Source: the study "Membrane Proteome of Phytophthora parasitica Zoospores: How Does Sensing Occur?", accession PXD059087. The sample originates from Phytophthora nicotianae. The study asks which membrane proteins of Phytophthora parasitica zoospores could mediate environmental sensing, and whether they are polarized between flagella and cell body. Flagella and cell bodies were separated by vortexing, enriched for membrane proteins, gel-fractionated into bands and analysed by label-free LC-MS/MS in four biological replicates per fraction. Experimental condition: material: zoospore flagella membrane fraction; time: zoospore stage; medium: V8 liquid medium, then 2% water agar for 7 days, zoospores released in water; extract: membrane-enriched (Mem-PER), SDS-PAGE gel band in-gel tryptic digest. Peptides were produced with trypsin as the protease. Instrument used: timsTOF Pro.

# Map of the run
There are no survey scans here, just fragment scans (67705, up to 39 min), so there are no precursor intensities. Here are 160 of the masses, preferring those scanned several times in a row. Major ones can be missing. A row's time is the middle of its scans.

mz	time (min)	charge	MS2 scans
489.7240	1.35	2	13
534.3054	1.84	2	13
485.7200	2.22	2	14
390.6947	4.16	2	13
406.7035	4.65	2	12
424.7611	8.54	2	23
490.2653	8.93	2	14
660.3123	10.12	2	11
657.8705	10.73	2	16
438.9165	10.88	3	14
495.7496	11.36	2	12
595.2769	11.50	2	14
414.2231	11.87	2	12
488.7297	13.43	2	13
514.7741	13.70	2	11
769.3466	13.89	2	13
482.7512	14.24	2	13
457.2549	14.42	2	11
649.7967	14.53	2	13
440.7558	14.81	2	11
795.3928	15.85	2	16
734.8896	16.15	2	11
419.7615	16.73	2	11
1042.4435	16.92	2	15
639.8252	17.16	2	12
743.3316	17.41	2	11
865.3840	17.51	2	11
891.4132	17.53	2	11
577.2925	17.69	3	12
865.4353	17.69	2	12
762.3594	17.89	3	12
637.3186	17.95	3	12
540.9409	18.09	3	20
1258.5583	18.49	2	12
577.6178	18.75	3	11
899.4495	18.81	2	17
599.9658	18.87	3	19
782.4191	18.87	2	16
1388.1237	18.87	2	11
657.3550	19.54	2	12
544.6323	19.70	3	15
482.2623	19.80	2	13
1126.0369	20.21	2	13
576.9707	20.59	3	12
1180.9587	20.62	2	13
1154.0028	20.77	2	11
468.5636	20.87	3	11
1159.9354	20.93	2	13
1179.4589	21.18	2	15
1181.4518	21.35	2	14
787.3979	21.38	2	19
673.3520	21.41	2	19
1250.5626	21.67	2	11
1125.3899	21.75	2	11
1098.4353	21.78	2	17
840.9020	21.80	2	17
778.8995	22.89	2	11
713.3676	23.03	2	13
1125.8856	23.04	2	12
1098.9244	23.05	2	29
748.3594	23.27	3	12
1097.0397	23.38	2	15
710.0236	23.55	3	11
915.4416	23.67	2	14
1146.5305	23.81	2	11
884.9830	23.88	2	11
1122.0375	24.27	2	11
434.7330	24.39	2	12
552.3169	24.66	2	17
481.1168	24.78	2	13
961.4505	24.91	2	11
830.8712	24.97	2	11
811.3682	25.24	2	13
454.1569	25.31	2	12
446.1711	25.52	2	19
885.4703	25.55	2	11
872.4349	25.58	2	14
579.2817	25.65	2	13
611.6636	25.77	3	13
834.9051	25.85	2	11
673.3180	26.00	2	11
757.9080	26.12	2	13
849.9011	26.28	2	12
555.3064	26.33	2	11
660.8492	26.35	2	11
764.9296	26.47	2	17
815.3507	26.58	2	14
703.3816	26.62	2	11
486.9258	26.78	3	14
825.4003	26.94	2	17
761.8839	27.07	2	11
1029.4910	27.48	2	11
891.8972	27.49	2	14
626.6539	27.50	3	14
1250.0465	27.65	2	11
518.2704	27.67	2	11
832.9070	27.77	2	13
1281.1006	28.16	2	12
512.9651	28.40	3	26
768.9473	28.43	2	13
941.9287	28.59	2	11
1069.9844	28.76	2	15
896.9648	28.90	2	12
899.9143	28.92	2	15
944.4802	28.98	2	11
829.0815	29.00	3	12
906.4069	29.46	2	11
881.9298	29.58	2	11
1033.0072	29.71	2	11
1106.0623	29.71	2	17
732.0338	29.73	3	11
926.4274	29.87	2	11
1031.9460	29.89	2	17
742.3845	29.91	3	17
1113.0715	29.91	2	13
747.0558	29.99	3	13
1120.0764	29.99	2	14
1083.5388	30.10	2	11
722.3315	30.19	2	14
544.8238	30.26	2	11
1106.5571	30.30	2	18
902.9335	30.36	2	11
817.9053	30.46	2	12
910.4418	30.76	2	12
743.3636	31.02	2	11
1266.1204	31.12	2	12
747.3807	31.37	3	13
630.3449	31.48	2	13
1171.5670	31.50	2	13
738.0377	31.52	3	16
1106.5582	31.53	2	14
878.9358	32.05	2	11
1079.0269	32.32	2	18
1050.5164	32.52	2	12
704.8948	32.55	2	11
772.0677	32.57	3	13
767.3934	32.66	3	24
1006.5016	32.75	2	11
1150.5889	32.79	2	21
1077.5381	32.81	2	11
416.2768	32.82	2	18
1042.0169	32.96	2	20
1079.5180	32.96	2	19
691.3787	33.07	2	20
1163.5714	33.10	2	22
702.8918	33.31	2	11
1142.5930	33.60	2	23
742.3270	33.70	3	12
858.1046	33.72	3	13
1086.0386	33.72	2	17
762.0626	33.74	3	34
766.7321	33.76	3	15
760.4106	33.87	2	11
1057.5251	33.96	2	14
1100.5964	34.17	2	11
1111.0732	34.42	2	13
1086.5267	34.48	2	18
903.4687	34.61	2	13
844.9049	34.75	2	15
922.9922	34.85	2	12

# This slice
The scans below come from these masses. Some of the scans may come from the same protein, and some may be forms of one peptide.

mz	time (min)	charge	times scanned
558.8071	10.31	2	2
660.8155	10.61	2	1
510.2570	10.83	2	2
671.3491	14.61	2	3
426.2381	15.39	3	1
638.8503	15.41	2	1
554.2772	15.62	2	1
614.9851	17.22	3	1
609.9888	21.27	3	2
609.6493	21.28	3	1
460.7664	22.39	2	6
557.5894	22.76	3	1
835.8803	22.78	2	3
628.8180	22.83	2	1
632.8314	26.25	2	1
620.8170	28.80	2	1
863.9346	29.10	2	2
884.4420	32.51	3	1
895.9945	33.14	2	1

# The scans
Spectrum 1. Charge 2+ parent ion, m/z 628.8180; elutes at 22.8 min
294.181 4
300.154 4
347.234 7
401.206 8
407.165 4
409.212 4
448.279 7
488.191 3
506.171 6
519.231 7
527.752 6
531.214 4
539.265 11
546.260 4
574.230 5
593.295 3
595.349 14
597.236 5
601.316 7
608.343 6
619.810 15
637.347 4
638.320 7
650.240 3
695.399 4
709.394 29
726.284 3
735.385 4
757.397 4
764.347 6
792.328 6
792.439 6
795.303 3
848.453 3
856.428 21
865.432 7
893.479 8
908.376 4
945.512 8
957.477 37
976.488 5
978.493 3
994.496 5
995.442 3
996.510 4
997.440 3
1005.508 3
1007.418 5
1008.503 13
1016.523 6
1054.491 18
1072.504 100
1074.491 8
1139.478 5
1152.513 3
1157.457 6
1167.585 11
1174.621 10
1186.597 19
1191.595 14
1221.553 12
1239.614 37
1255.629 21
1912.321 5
Candidate: ALDTM[+15.9949]NFTSIK
Chance of being right: 99%
From: Polyadenylate-binding protein (AM587_10014816, W2N959)
Marked peaks: 1072.504 (y_9), 957.477 (y_8), 709.394 (y_6), 856.428 (y_7), 1054.491 (y_9-H2O), 619.810 (p-H2O(2+)), 595.349 (y_5), 1008.503 (y_9-CH4SO), 1167.585 (y_10-H2O), 893.479 (y_8-CH4SO), 401.206 (b_4), 448.279 (y_4), 347.234 (y_3), 527.752 (y_9-H2O(2+)), 792.328 (b_7-NH3), 300.154 (b_3), 997.440 (b_9), 593.295 (y_10(2+))

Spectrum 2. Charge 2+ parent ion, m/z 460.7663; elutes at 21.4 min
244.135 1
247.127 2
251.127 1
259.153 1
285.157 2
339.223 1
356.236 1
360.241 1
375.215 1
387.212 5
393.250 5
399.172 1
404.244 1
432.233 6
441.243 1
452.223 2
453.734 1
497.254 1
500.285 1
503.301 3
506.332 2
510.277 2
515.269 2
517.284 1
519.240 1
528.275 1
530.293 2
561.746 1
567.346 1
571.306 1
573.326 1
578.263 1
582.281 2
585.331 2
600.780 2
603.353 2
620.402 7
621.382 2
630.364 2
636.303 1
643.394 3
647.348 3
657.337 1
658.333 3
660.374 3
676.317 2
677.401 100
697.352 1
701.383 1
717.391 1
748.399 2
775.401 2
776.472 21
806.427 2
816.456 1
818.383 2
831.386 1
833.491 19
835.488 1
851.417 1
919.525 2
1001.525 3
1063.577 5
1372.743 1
Candidate: SGVGNIFVK
Chance of being right: 99%
From: Polyadenylate-binding protein (AM587_10014816, W2N959)
Marked peaks: 677.401 (y_6), 776.472 (y_7), 833.491 (y_8), 393.250 (y_3), 660.374 (y_6-NH3), 510.277 (b_6-H2O), 285.157 (int GNI), 506.332 (y_4), 603.353 (y_5-NH3), 816.456 (y_8-NH3), 500.285 (a_6), 657.337 (b_7-H2O), 528.275 (b_6)

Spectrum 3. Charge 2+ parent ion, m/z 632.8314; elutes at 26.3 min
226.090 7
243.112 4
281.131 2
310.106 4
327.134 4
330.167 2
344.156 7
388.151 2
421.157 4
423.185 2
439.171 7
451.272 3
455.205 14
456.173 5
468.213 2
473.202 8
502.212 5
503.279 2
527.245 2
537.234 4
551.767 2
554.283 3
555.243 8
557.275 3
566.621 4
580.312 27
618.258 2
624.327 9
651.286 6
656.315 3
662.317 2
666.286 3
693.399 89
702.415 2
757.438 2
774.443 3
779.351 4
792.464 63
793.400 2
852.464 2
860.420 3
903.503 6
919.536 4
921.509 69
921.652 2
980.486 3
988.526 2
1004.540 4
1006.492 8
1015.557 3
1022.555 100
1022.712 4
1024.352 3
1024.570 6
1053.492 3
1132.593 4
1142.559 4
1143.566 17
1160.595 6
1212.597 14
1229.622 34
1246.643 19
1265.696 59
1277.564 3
Candidate: NQTEVIEYLR
Chance of being right: 99%
From: Uncharacterized protein (L914_13461, W2IIW8)
Marked peaks: 1022.555 (y_8), 693.399 (y_5), 921.509 (y_7), 792.464 (y_6), 580.312 (y_4), 624.327 (p-NH3(2+)), 473.202 (b_4), 555.243 (b_5-NH3), 344.156 (b_3), 903.503 (y_7-H2O), 456.173 (b_4-NH3), 1004.540 (y_8-H2O), 1132.593 (y_9-H2O), 327.134 (b_3-NH3), 243.112 (b_2), 451.272 (y_3), 330.167 (int TEV)

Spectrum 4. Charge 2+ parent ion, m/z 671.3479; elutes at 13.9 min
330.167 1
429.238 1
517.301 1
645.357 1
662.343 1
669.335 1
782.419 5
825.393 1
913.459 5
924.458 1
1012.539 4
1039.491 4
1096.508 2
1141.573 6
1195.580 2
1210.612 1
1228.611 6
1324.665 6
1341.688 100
Candidate: LSEVMHQVDGVK
Chance of being right: 99%
From: V-SNARE coiled-coil homology domain-containing protein (L915_05672, W2H613)
Marked peaks: 1341.688 (p), 1141.573 (y_10), 1228.611 (y_11), 913.459 (y_8), 782.419 (y_7), 1012.539 (y_9), 1039.491 (b_9), 1195.580 (b_11), 1096.508 (b_10), 429.238 (b_4), 924.458 (b_8), 330.167 (b_3), 645.357 (y_6), 517.301 (y_5), 825.393 (b_7), 662.343 (p-H2O(2+))

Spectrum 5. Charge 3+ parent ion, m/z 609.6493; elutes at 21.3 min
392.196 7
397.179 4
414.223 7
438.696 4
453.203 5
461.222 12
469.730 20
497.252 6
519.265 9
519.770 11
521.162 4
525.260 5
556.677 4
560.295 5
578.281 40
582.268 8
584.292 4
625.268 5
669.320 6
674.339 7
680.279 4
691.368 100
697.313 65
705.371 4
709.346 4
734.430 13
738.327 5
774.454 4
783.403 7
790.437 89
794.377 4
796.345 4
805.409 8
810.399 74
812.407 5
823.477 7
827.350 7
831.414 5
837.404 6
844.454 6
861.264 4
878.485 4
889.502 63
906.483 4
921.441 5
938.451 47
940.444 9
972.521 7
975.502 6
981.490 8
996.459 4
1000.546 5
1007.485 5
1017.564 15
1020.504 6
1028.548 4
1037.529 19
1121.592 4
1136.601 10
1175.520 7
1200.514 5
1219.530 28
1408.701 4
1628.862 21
Candidate: TVMHNNIQVVLSNTEK
Chance of being right: 90%
From: V-SNARE coiled-coil homology domain-containing protein (L915_05672, W2H613)
Marked peaks: 691.368 (y_6), 790.437 (y_7), 810.399 (b_7), 697.313 (b_6), 889.502 (y_8), 938.451 (b_8), 578.281 (y_5), 469.730 (b_8(2+)), 1037.529 (b_9), 1017.564 (y_9), 461.222 (b_8-NH3(2+)), 1136.601 (b_10), 519.265 (b_9(2+)), 805.409 (y_14-NH3(2+)), 674.339 (y_6-NH3), 1020.504 (b_9-NH3), 669.320 (a_6), 1000.546 (y_9-NH3), 921.441 (b_8-NH3), 560.295 (b_10-NH3(2+)), 680.279 (b_6-NH3)

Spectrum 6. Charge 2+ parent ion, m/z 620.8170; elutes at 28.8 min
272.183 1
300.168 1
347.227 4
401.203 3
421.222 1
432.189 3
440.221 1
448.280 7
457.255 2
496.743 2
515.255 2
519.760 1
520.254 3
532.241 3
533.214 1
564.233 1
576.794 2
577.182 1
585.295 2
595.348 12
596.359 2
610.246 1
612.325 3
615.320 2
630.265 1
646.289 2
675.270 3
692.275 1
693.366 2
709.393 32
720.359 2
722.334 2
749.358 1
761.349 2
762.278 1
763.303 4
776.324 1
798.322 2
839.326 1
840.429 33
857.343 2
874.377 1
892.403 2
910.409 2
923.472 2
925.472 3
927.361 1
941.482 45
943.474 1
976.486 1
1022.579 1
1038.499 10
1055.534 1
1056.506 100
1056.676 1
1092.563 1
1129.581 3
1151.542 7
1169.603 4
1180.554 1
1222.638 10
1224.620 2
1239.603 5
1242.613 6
Against scan 1, the neutral mass is about 16.00 Da lighter. Recurring here: that scan's b_4, y_3, y_4, y_5 and y_6. Moved by the same mass, divided by the ion's charge: scan 1's y_7 to 840.429, y_8 to 941.482, y_9 to 1056.506, y_10(2+) to 585.295.
Candidate: ALDTMNFTSIK
Chance of being right: 99%
From: Polyadenylate-binding protein (AM587_10014816, W2N959)
Marked peaks: 1056.506 (y_9), 941.482 (y_8), 840.429 (y_7), 709.393 (y_6), 595.348 (y_5), 1038.499 (y_9-H2O), 448.280 (y_4), 1169.603 (y_10), 347.227 (y_3), 401.203 (b_4), 532.241 (b_5), 923.472 (y_8-H2O), 585.295 (y_10(2+)), 646.289 (b_6), 576.794 (y_10-NH3(2+)), 776.324 (b_7-NH3), 519.760 (y_9-H2O(2+))

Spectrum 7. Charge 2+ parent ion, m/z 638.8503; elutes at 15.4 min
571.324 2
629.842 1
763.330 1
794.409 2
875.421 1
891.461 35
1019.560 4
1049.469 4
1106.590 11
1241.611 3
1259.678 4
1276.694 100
Candidate: AVSKPTEELFR
Chance of being right: 90%
From: Uncharacterized protein (L914_13461, W2IIW8)
Marked peaks: 1276.694 (p), 891.461 (y_7), 1106.590 (y_9), 1019.560 (y_8), 794.409 (y_6), 629.842 (p-H2O(2+))

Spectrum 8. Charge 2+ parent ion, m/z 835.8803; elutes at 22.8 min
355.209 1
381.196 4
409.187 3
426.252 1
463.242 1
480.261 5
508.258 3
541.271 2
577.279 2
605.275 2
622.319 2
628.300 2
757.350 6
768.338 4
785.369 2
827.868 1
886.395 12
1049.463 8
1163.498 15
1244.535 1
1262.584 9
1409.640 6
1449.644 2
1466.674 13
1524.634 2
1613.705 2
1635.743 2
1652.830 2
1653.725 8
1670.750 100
Candidate: GFGFVNYEESDAAHK
Chance of being right: 99%
From: Polyadenylate-binding protein (AM587_10014816, W2N959)
Marked peaks: 1670.750 (p), 1163.498 (y_10), 1466.674 (y_13), 886.395 (y_8), 1262.584 (y_11), 1049.463 (y_9), 757.350 (y_7), 1409.640 (y_12), 480.261 (a_5), 768.338 (b_7-NH3), 381.196 (a_4), 508.258 (b_5), 409.187 (b_4), 1449.644 (y_13-NH3), 1613.705 (y_14), 1524.634 (b_14), 785.369 (b_7), 541.271 (y_5), 628.300 (y_6), 605.275 (b_6-NH3), 426.252 (y_4), 1244.535 (y_11-H2O), 355.209 (y_3)

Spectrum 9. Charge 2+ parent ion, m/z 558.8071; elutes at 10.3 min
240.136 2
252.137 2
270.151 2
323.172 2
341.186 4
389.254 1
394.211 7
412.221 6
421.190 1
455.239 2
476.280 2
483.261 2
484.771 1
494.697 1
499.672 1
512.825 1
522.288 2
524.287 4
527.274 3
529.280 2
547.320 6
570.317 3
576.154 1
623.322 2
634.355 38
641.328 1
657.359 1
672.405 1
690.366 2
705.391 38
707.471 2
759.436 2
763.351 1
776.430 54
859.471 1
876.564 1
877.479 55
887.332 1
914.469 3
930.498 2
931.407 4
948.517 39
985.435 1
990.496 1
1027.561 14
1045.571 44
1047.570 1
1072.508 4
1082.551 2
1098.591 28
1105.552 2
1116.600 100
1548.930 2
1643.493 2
Candidate: APATAASASLTR
Chance of being right: 99%
From: V-SNARE coiled-coil homology domain-containing protein (L915_05672, W2H613)
Marked peaks: 1116.600 (p), 877.479 (y_9), 776.430 (y_8), 1045.571 (y_11), 948.517 (y_10), 705.391 (y_7), 634.355 (y_6), 1027.561 (y_11-H2O), 394.211 (b_5-H2O), 547.320 (y_5), 412.221 (b_5), 341.186 (b_4), 323.172 (b_4-H2O), 240.136 (b_3), 476.280 (y_4), 483.261 (b_6), 623.322 (b_8-H2O), 930.498 (y_10-H2O), 859.471 (y_9-H2O), 389.254 (y_3), 641.328 (b_8)

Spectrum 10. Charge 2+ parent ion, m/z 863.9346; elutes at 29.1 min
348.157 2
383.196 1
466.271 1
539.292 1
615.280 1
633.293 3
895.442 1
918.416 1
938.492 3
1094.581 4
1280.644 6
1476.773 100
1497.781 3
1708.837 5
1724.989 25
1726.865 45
Candidate: SYPVGEGVETELYVGK
Chance of being right: 90%
From: Polyadenylate-binding protein (AM587_10014816, W2N959)
Marked peaks: 1476.773 (y_14), 1726.865 (p), 1280.644 (y_12), 1094.581 (y_10), 938.492 (y_8), 633.293 (b_6), 348.157 (b_3), 918.416 (b_9), 615.280 (b_6-H2O), 383.196 (int PVGE), 466.271 (y_4)

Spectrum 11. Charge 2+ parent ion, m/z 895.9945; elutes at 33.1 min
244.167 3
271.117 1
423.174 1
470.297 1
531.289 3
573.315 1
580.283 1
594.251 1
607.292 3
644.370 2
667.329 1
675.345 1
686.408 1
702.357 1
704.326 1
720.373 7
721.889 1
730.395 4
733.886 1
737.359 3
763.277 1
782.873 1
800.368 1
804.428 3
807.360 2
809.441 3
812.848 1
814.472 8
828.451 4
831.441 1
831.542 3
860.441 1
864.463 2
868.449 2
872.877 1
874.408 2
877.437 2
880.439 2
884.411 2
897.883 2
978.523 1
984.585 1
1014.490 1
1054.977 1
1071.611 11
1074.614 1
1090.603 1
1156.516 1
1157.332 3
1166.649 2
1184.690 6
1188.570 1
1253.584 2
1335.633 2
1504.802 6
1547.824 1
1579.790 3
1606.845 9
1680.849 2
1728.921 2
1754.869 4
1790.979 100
Candidate: LAFQM[+15.9949]ISAVQTEIVPK
Chance of being right: 99%
From: V-SNARE coiled-coil homology domain-containing protein (L915_05672, W2H613)
Marked peaks: 1790.979 (p), 1071.611 (y_10), 1606.845 (y_14), 814.472 (y_7), 720.373 (b_6), 1184.690 (y_11), 730.395 (y_13(2+)), 244.167 (y_2), 607.292 (b_5), 686.408 (y_6), 860.441 (b_8-H2O), 984.585 (y_9), 721.889 (y_13-NH3(2+)), 1547.824 (b_14), 702.357 (b_6-H2O)

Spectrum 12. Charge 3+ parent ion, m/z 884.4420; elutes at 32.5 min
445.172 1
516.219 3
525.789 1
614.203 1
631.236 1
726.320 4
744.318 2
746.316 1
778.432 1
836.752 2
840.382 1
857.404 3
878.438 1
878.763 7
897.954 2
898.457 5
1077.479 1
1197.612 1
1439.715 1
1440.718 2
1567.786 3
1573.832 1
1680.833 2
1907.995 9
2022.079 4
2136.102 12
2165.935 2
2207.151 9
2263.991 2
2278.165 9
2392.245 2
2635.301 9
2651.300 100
Candidate: SGDNAADLLNLQNQFGNTPLHNAAR
Chance of being right: 99%
From: Uncharacterized protein (L914_13461, W2IIW8)
Marked peaks: 2651.300 (p), 2136.102 (y_19), 2207.151 (y_20), 1907.995 (y_17), 2278.165 (y_21), 878.763 (p-NH3(3+)), 857.404 (b_9), 1567.786 (y_14), 744.318 (b_8), 897.954 (y_16(2+)), 1680.833 (y_15), 2392.245 (y_22), 1440.718 (y_13 M+1), 445.172 (b_5), 778.432 (y_7), 878.438 (p-H2O(3+)), 1439.715 (y_13), 840.382 (b_9-NH3), 631.236 (b_7), 614.203 (b_7-NH3), 1197.612 (y_11)

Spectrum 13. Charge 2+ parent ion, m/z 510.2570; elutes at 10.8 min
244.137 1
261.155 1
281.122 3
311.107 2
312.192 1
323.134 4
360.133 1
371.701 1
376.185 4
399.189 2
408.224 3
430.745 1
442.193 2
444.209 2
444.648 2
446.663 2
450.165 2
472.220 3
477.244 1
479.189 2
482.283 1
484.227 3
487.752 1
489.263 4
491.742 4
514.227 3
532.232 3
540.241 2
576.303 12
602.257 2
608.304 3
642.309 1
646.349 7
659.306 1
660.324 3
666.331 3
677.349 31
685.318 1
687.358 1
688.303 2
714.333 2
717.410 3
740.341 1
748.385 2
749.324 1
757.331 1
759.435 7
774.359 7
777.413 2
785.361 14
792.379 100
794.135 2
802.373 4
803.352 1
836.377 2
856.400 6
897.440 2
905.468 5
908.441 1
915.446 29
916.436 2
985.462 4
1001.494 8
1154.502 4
Candidate: NLDTSIDNK
Chance of being right: 99%
From: Polyadenylate-binding protein (AM587_10014816, W2N959)
Marked peaks: 792.379 (y_7), 677.349 (y_6), 576.303 (y_5), 774.359 (y_7-H2O), 905.468 (y_8), 376.185 (y_3), 489.263 (y_4), 660.324 (y_6-NH3), 444.209 (b_4), 261.155 (y_2)

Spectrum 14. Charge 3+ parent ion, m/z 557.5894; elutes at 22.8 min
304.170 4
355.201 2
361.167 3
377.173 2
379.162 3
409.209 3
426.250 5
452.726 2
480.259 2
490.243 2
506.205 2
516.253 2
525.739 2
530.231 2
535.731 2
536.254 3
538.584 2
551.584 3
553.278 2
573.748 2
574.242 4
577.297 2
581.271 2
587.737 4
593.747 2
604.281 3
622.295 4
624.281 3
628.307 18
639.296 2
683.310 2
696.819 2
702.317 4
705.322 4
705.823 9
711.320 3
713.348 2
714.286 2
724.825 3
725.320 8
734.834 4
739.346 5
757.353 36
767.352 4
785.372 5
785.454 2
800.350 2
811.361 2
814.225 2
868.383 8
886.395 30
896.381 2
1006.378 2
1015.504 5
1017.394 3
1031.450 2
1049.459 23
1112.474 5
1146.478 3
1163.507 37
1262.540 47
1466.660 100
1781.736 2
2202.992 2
Same neutral mass as scan 8, in a different charge state and at about the same time. Shared peaks include that scan's b_7, y_4, y_6, y_7, y_8, y_9, y_10 and y_13.
Candidate: GFGFVNYEESDAAHK
Chance of being right: 99%
From: Polyadenylate-binding protein (AM587_10014816, W2N959)
Marked peaks: 1466.660 (y_13), 1163.507 (y_10), 757.353 (y_7), 886.395 (y_8), 1049.459 (y_9), 628.307 (y_6), 868.383 (y_8-H2O), 725.320 (y_13-NH3(2+)), 1112.474 (b_10-H2O), 739.346 (y_7-H2O), 785.372 (b_7), 426.250 (y_4), 622.295 (b_6), 705.322 (y_12(2+)), 767.352 (b_7-H2O), 604.281 (b_6-H2O), 1146.478 (y_10-NH3), 724.825 (y_13-H2O(2+)), 551.584 (p-H2O(3+)), 696.819 (y_12-NH3(2+)), 573.748 (y_10-NH3(2+)), 538.584 (y_14(3+)), 1031.450 (y_9-H2O), 490.243 (b_5-H2O)

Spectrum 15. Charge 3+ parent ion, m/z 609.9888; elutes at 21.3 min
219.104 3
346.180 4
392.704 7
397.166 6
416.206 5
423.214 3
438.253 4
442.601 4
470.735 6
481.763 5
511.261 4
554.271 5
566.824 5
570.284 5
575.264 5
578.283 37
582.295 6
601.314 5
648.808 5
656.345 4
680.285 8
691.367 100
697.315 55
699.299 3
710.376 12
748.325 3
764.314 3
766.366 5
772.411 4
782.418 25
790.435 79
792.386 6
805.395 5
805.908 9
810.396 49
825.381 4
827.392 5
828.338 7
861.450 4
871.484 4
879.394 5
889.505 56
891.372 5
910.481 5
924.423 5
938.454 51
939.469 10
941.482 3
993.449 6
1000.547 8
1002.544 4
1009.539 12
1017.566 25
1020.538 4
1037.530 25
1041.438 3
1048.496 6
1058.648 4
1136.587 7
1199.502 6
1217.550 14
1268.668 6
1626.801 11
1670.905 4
Candidate: TVMHNNIQVVLSNTEK with an M+1 precursor
Chance of being right: 90%
From: V-SNARE coiled-coil homology domain-containing protein (L915_05672, W2H613)
Marked peaks: 691.367 (y_6), 790.435 (y_7), 889.505 (y_8), 697.315 (b_6), 938.454 (b_8), 810.396 (b_7), 578.283 (y_5), 1017.566 (y_9), 1037.530 (b_9), 1000.547 (y_9-NH3), 680.285 (b_6-NH3), 1136.587 (b_10), 792.386 (b_7-H2O), 805.395 (y_14-NH3(2+)), 871.484 (y_8-H2O), 346.180 (y_6(2+))

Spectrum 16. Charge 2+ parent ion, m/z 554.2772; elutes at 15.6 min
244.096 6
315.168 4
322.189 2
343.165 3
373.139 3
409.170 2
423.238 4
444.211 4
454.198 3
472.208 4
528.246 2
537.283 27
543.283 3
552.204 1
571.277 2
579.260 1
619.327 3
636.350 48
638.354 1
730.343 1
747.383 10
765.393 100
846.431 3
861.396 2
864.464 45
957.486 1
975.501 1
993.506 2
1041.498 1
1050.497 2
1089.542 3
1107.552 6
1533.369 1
Candidate: GGEVEVNTFR
Chance of being right: 99%
From: V-SNARE coiled-coil homology domain-containing protein (L915_05672, W2H613)
Marked peaks: 765.393 (y_6), 636.350 (y_5), 864.464 (y_7), 537.283 (y_4), 747.383 (y_6-H2O), 244.096 (b_3), 1107.552 (p), 423.238 (y_3), 472.208 (b_5), 315.168 (a_4), 444.211 (a_5), 619.327 (y_5-NH3), 454.198 (b_5-H2O), 343.165 (b_4), 543.283 (a_6), 571.277 (b_6), 322.189 (y_2), 993.506 (y_8), 975.501 (y_8-H2O)

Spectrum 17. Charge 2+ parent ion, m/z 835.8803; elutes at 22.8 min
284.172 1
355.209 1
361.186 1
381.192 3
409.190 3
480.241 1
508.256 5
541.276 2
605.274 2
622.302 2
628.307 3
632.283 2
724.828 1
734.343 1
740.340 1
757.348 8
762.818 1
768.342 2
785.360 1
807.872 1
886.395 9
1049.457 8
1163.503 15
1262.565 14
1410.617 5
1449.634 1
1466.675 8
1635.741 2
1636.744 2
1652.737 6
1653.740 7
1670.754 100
The same precursor as scan 8 and at about the same time. Shared peaks include scan 8's y_5, y_6, y_7, y_8, y_9, y_10, y_11 and y_13.
Candidate: GFGFVNYEESDAAHK
Chance of being right: 99%
From: Polyadenylate-binding protein (AM587_10014816, W2N959)
Marked peaks: 1670.754 (p), 1163.503 (y_10), 1262.565 (y_11), 886.395 (y_8), 1466.675 (y_13), 757.348 (y_7), 1049.457 (y_9), 508.256 (b_5), 381.192 (a_4), 628.307 (y_6), 409.190 (b_4), 768.342 (b_7-NH3), 622.302 (b_6), 605.274 (b_6-NH3), 541.276 (y_5), 355.209 (y_3), 785.360 (b_7), 762.818 (b_14(2+)), 724.828 (y_13-H2O(2+)), 284.172 (y_2), 361.186 (int FVN), 1449.634 (y_13-NH3)

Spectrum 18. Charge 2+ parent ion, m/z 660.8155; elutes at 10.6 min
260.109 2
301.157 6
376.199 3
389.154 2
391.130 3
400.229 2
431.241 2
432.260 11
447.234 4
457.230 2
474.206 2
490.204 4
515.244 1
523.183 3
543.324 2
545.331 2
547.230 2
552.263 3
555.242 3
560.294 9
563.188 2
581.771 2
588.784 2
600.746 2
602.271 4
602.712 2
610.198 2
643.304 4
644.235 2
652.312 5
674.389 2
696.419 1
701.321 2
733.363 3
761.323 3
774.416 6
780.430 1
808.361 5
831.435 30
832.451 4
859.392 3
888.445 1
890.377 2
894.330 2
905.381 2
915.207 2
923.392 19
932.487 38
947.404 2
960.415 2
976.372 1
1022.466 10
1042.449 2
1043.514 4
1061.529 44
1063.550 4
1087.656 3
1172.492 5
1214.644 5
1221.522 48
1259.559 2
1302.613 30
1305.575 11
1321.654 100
Candidate: VC[+57.0215]ETGDVQAVSR
Chance of being right: 99%
From: Uncharacterized protein (L914_13461, W2IIW8)
Marked peaks: 1061.529 (y_10), 932.487 (y_9), 831.435 (y_8), 432.260 (y_4), 774.416 (y_7), 652.312 (p-NH3(2+)), 1043.514 (y_10-H2O), 490.204 (b_4), 602.271 (y_11-H2O(2+)), 761.323 (b_7), 391.130 (int C[+57.0215]ET), 389.154 (b_3), 960.415 (b_9), 260.109 (b_2), 547.230 (b_5), 1042.449 (b_10-NH3), 644.235 (b_6-H2O)
Probable second peptide in the scan: SNVVDDM[+15.9949]VASNR [z=2] - 376.199 (y_3), 447.234 (y_4), 923.392 (y_8), 1022.466 (y_9)

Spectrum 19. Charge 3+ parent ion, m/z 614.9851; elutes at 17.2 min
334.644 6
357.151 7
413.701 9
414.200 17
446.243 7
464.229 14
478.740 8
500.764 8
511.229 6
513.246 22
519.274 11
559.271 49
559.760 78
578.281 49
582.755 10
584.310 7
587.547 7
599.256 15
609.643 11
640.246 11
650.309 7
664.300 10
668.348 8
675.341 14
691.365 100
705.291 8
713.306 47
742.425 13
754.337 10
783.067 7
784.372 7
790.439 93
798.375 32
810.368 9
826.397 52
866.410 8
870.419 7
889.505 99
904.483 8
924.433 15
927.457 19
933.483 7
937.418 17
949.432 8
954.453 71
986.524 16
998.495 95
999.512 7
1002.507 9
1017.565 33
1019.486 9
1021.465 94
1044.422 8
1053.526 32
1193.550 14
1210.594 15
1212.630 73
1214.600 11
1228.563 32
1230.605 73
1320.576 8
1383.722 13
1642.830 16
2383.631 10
Relative to scan 5, this peptide measures about 16.01 Da heavier. The peaks in common include that scan's y_5, y_6, y_7, y_8 and y_9. Moved by the same mass: scan 5's b_6 to 713.306, b_7 to 826.397, b_8 to 954.453, b_9 to 1053.526.
Candidate: TVM[+15.9949]HNNIQVVLSNTEK
Chance of being right: 99%
From: V-SNARE coiled-coil homology domain-containing protein (L915_05672, W2H613)
Marked peaks: 691.365 (y_6), 889.505 (y_8), 790.439 (y_7), 954.453 (b_8), 826.397 (b_7), 578.281 (y_5), 713.306 (b_6), 1017.565 (y_9), 1053.526 (b_9), 937.418 (b_8-NH3), 1642.830 (y_14), 599.256 (b_5), 413.701 (b_7(2+)), 500.764 (y_9-NH3(2+)), 668.348 (b_12-NH3(2+)), 357.151 (b_6(2+))

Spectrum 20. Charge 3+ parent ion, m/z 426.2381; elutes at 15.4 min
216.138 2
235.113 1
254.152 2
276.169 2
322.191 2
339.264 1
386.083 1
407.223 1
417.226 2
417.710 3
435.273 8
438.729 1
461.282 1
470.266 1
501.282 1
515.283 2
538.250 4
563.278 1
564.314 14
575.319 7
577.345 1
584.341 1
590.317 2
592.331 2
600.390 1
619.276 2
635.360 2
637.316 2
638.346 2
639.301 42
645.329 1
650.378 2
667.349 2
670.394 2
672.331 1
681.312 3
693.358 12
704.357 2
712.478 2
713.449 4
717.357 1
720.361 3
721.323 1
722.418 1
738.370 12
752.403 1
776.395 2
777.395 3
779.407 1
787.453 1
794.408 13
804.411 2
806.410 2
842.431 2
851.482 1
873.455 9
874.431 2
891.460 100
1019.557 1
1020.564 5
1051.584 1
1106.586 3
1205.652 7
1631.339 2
The same neutral mass as scan 7, at another charge and at about the same time. Shared peaks include scan 7's y_6, y_7, y_8 and y_9.
Candidate: AVSKPTEELFR
Chance of being right: 99%
From: Uncharacterized protein (L914_13461, W2IIW8)
Marked peaks: 891.460 (y_7), 564.314 (y_4), 794.408 (y_6), 693.358 (y_5), 873.455 (y_7-H2O), 435.273 (y_3), 1205.652 (y_10), 1106.586 (y_9), 842.431 (b_8), 322.191 (y_2), 874.431 (y_7-NH3), 776.395 (y_6-H2O), 584.341 (b_6), 501.282 (y_8-H2O(2+)), 1019.557 (y_8)

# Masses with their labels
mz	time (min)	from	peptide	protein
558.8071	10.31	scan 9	APATAASASLTR	V-SNARE coiled-coil homology domain-containing protein (W2H613)
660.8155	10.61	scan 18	VC[+57.0215]ETGDVQAVSR	Uncharacterized protein (W2IIW8)
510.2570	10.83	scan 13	NLDTSIDNK	Polyadenylate-binding protein (W2N959)
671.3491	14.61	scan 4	LSEVMHQVDGVK	V-SNARE coiled-coil homology domain-containing protein (W2H613)
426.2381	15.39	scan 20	AVSKPTEELFR	Uncharacterized protein (W2IIW8)
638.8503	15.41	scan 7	AVSKPTEELFR	Uncharacterized protein (W2IIW8)
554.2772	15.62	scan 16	GGEVEVNTFR	V-SNARE coiled-coil homology domain-containing protein (W2H613)
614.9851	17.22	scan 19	TVM[+15.9949]HNNIQVVLSNTEK	V-SNARE coiled-coil homology domain-containing protein (W2H613)
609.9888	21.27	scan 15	TVMHNNIQVVLSNTEK with an M+1 precursor	V-SNARE coiled-coil homology domain-containing protein (W2H613)
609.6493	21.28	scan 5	TVMHNNIQVVLSNTEK	V-SNARE coiled-coil homology domain-containing protein (W2H613)
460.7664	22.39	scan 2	SGVGNIFVK	Polyadenylate-binding protein (W2N959)
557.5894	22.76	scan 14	GFGFVNYEESDAAHK	Polyadenylate-binding protein (W2N959)
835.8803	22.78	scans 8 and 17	GFGFVNYEESDAAHK	Polyadenylate-binding protein (W2N959)
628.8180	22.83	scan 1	ALDTM[+15.9949]NFTSIK	Polyadenylate-binding protein (W2N959)
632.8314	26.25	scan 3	NQTEVIEYLR	Uncharacterized protein (W2IIW8)
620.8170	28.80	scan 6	ALDTMNFTSIK	Polyadenylate-binding protein (W2N959)
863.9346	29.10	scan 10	SYPVGEGVETELYVGK	Polyadenylate-binding protein (W2N959)
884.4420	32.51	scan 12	SGDNAADLLNLQNQFGNTPLHNAAR	Uncharacterized protein (W2IIW8)
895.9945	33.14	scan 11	LAFQM[+15.9949]ISAVQTEIVPK	V-SNARE coiled-coil homology domain-containing protein (W2H613)

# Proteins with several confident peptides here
- Scans 1, 2, 6, 8, 10, 13, 14 and 17: 5 peptides of Polyadenylate-binding protein (AM587_10014816, W2N959). These scans cover residues 102-112, 130-147, 265-279 and 288-303 of its 640 residues.
- Scans 3, 7, 12, 18 and 20: 4 peptides of Uncharacterized protein (L914_13461, W2IIW8). These scans cover residues 6-28, 107-131 and 201-210 of its 243 residues.
- Scans 4, 5, 9, 11, 15, 16 and 19: 5 peptides of V-SNARE coiled-coil homology domain-containing protein (L915_05672, W2H613). These scans cover residues 2-13, 44-53, 107-122 and 159-186 of its 632 residues.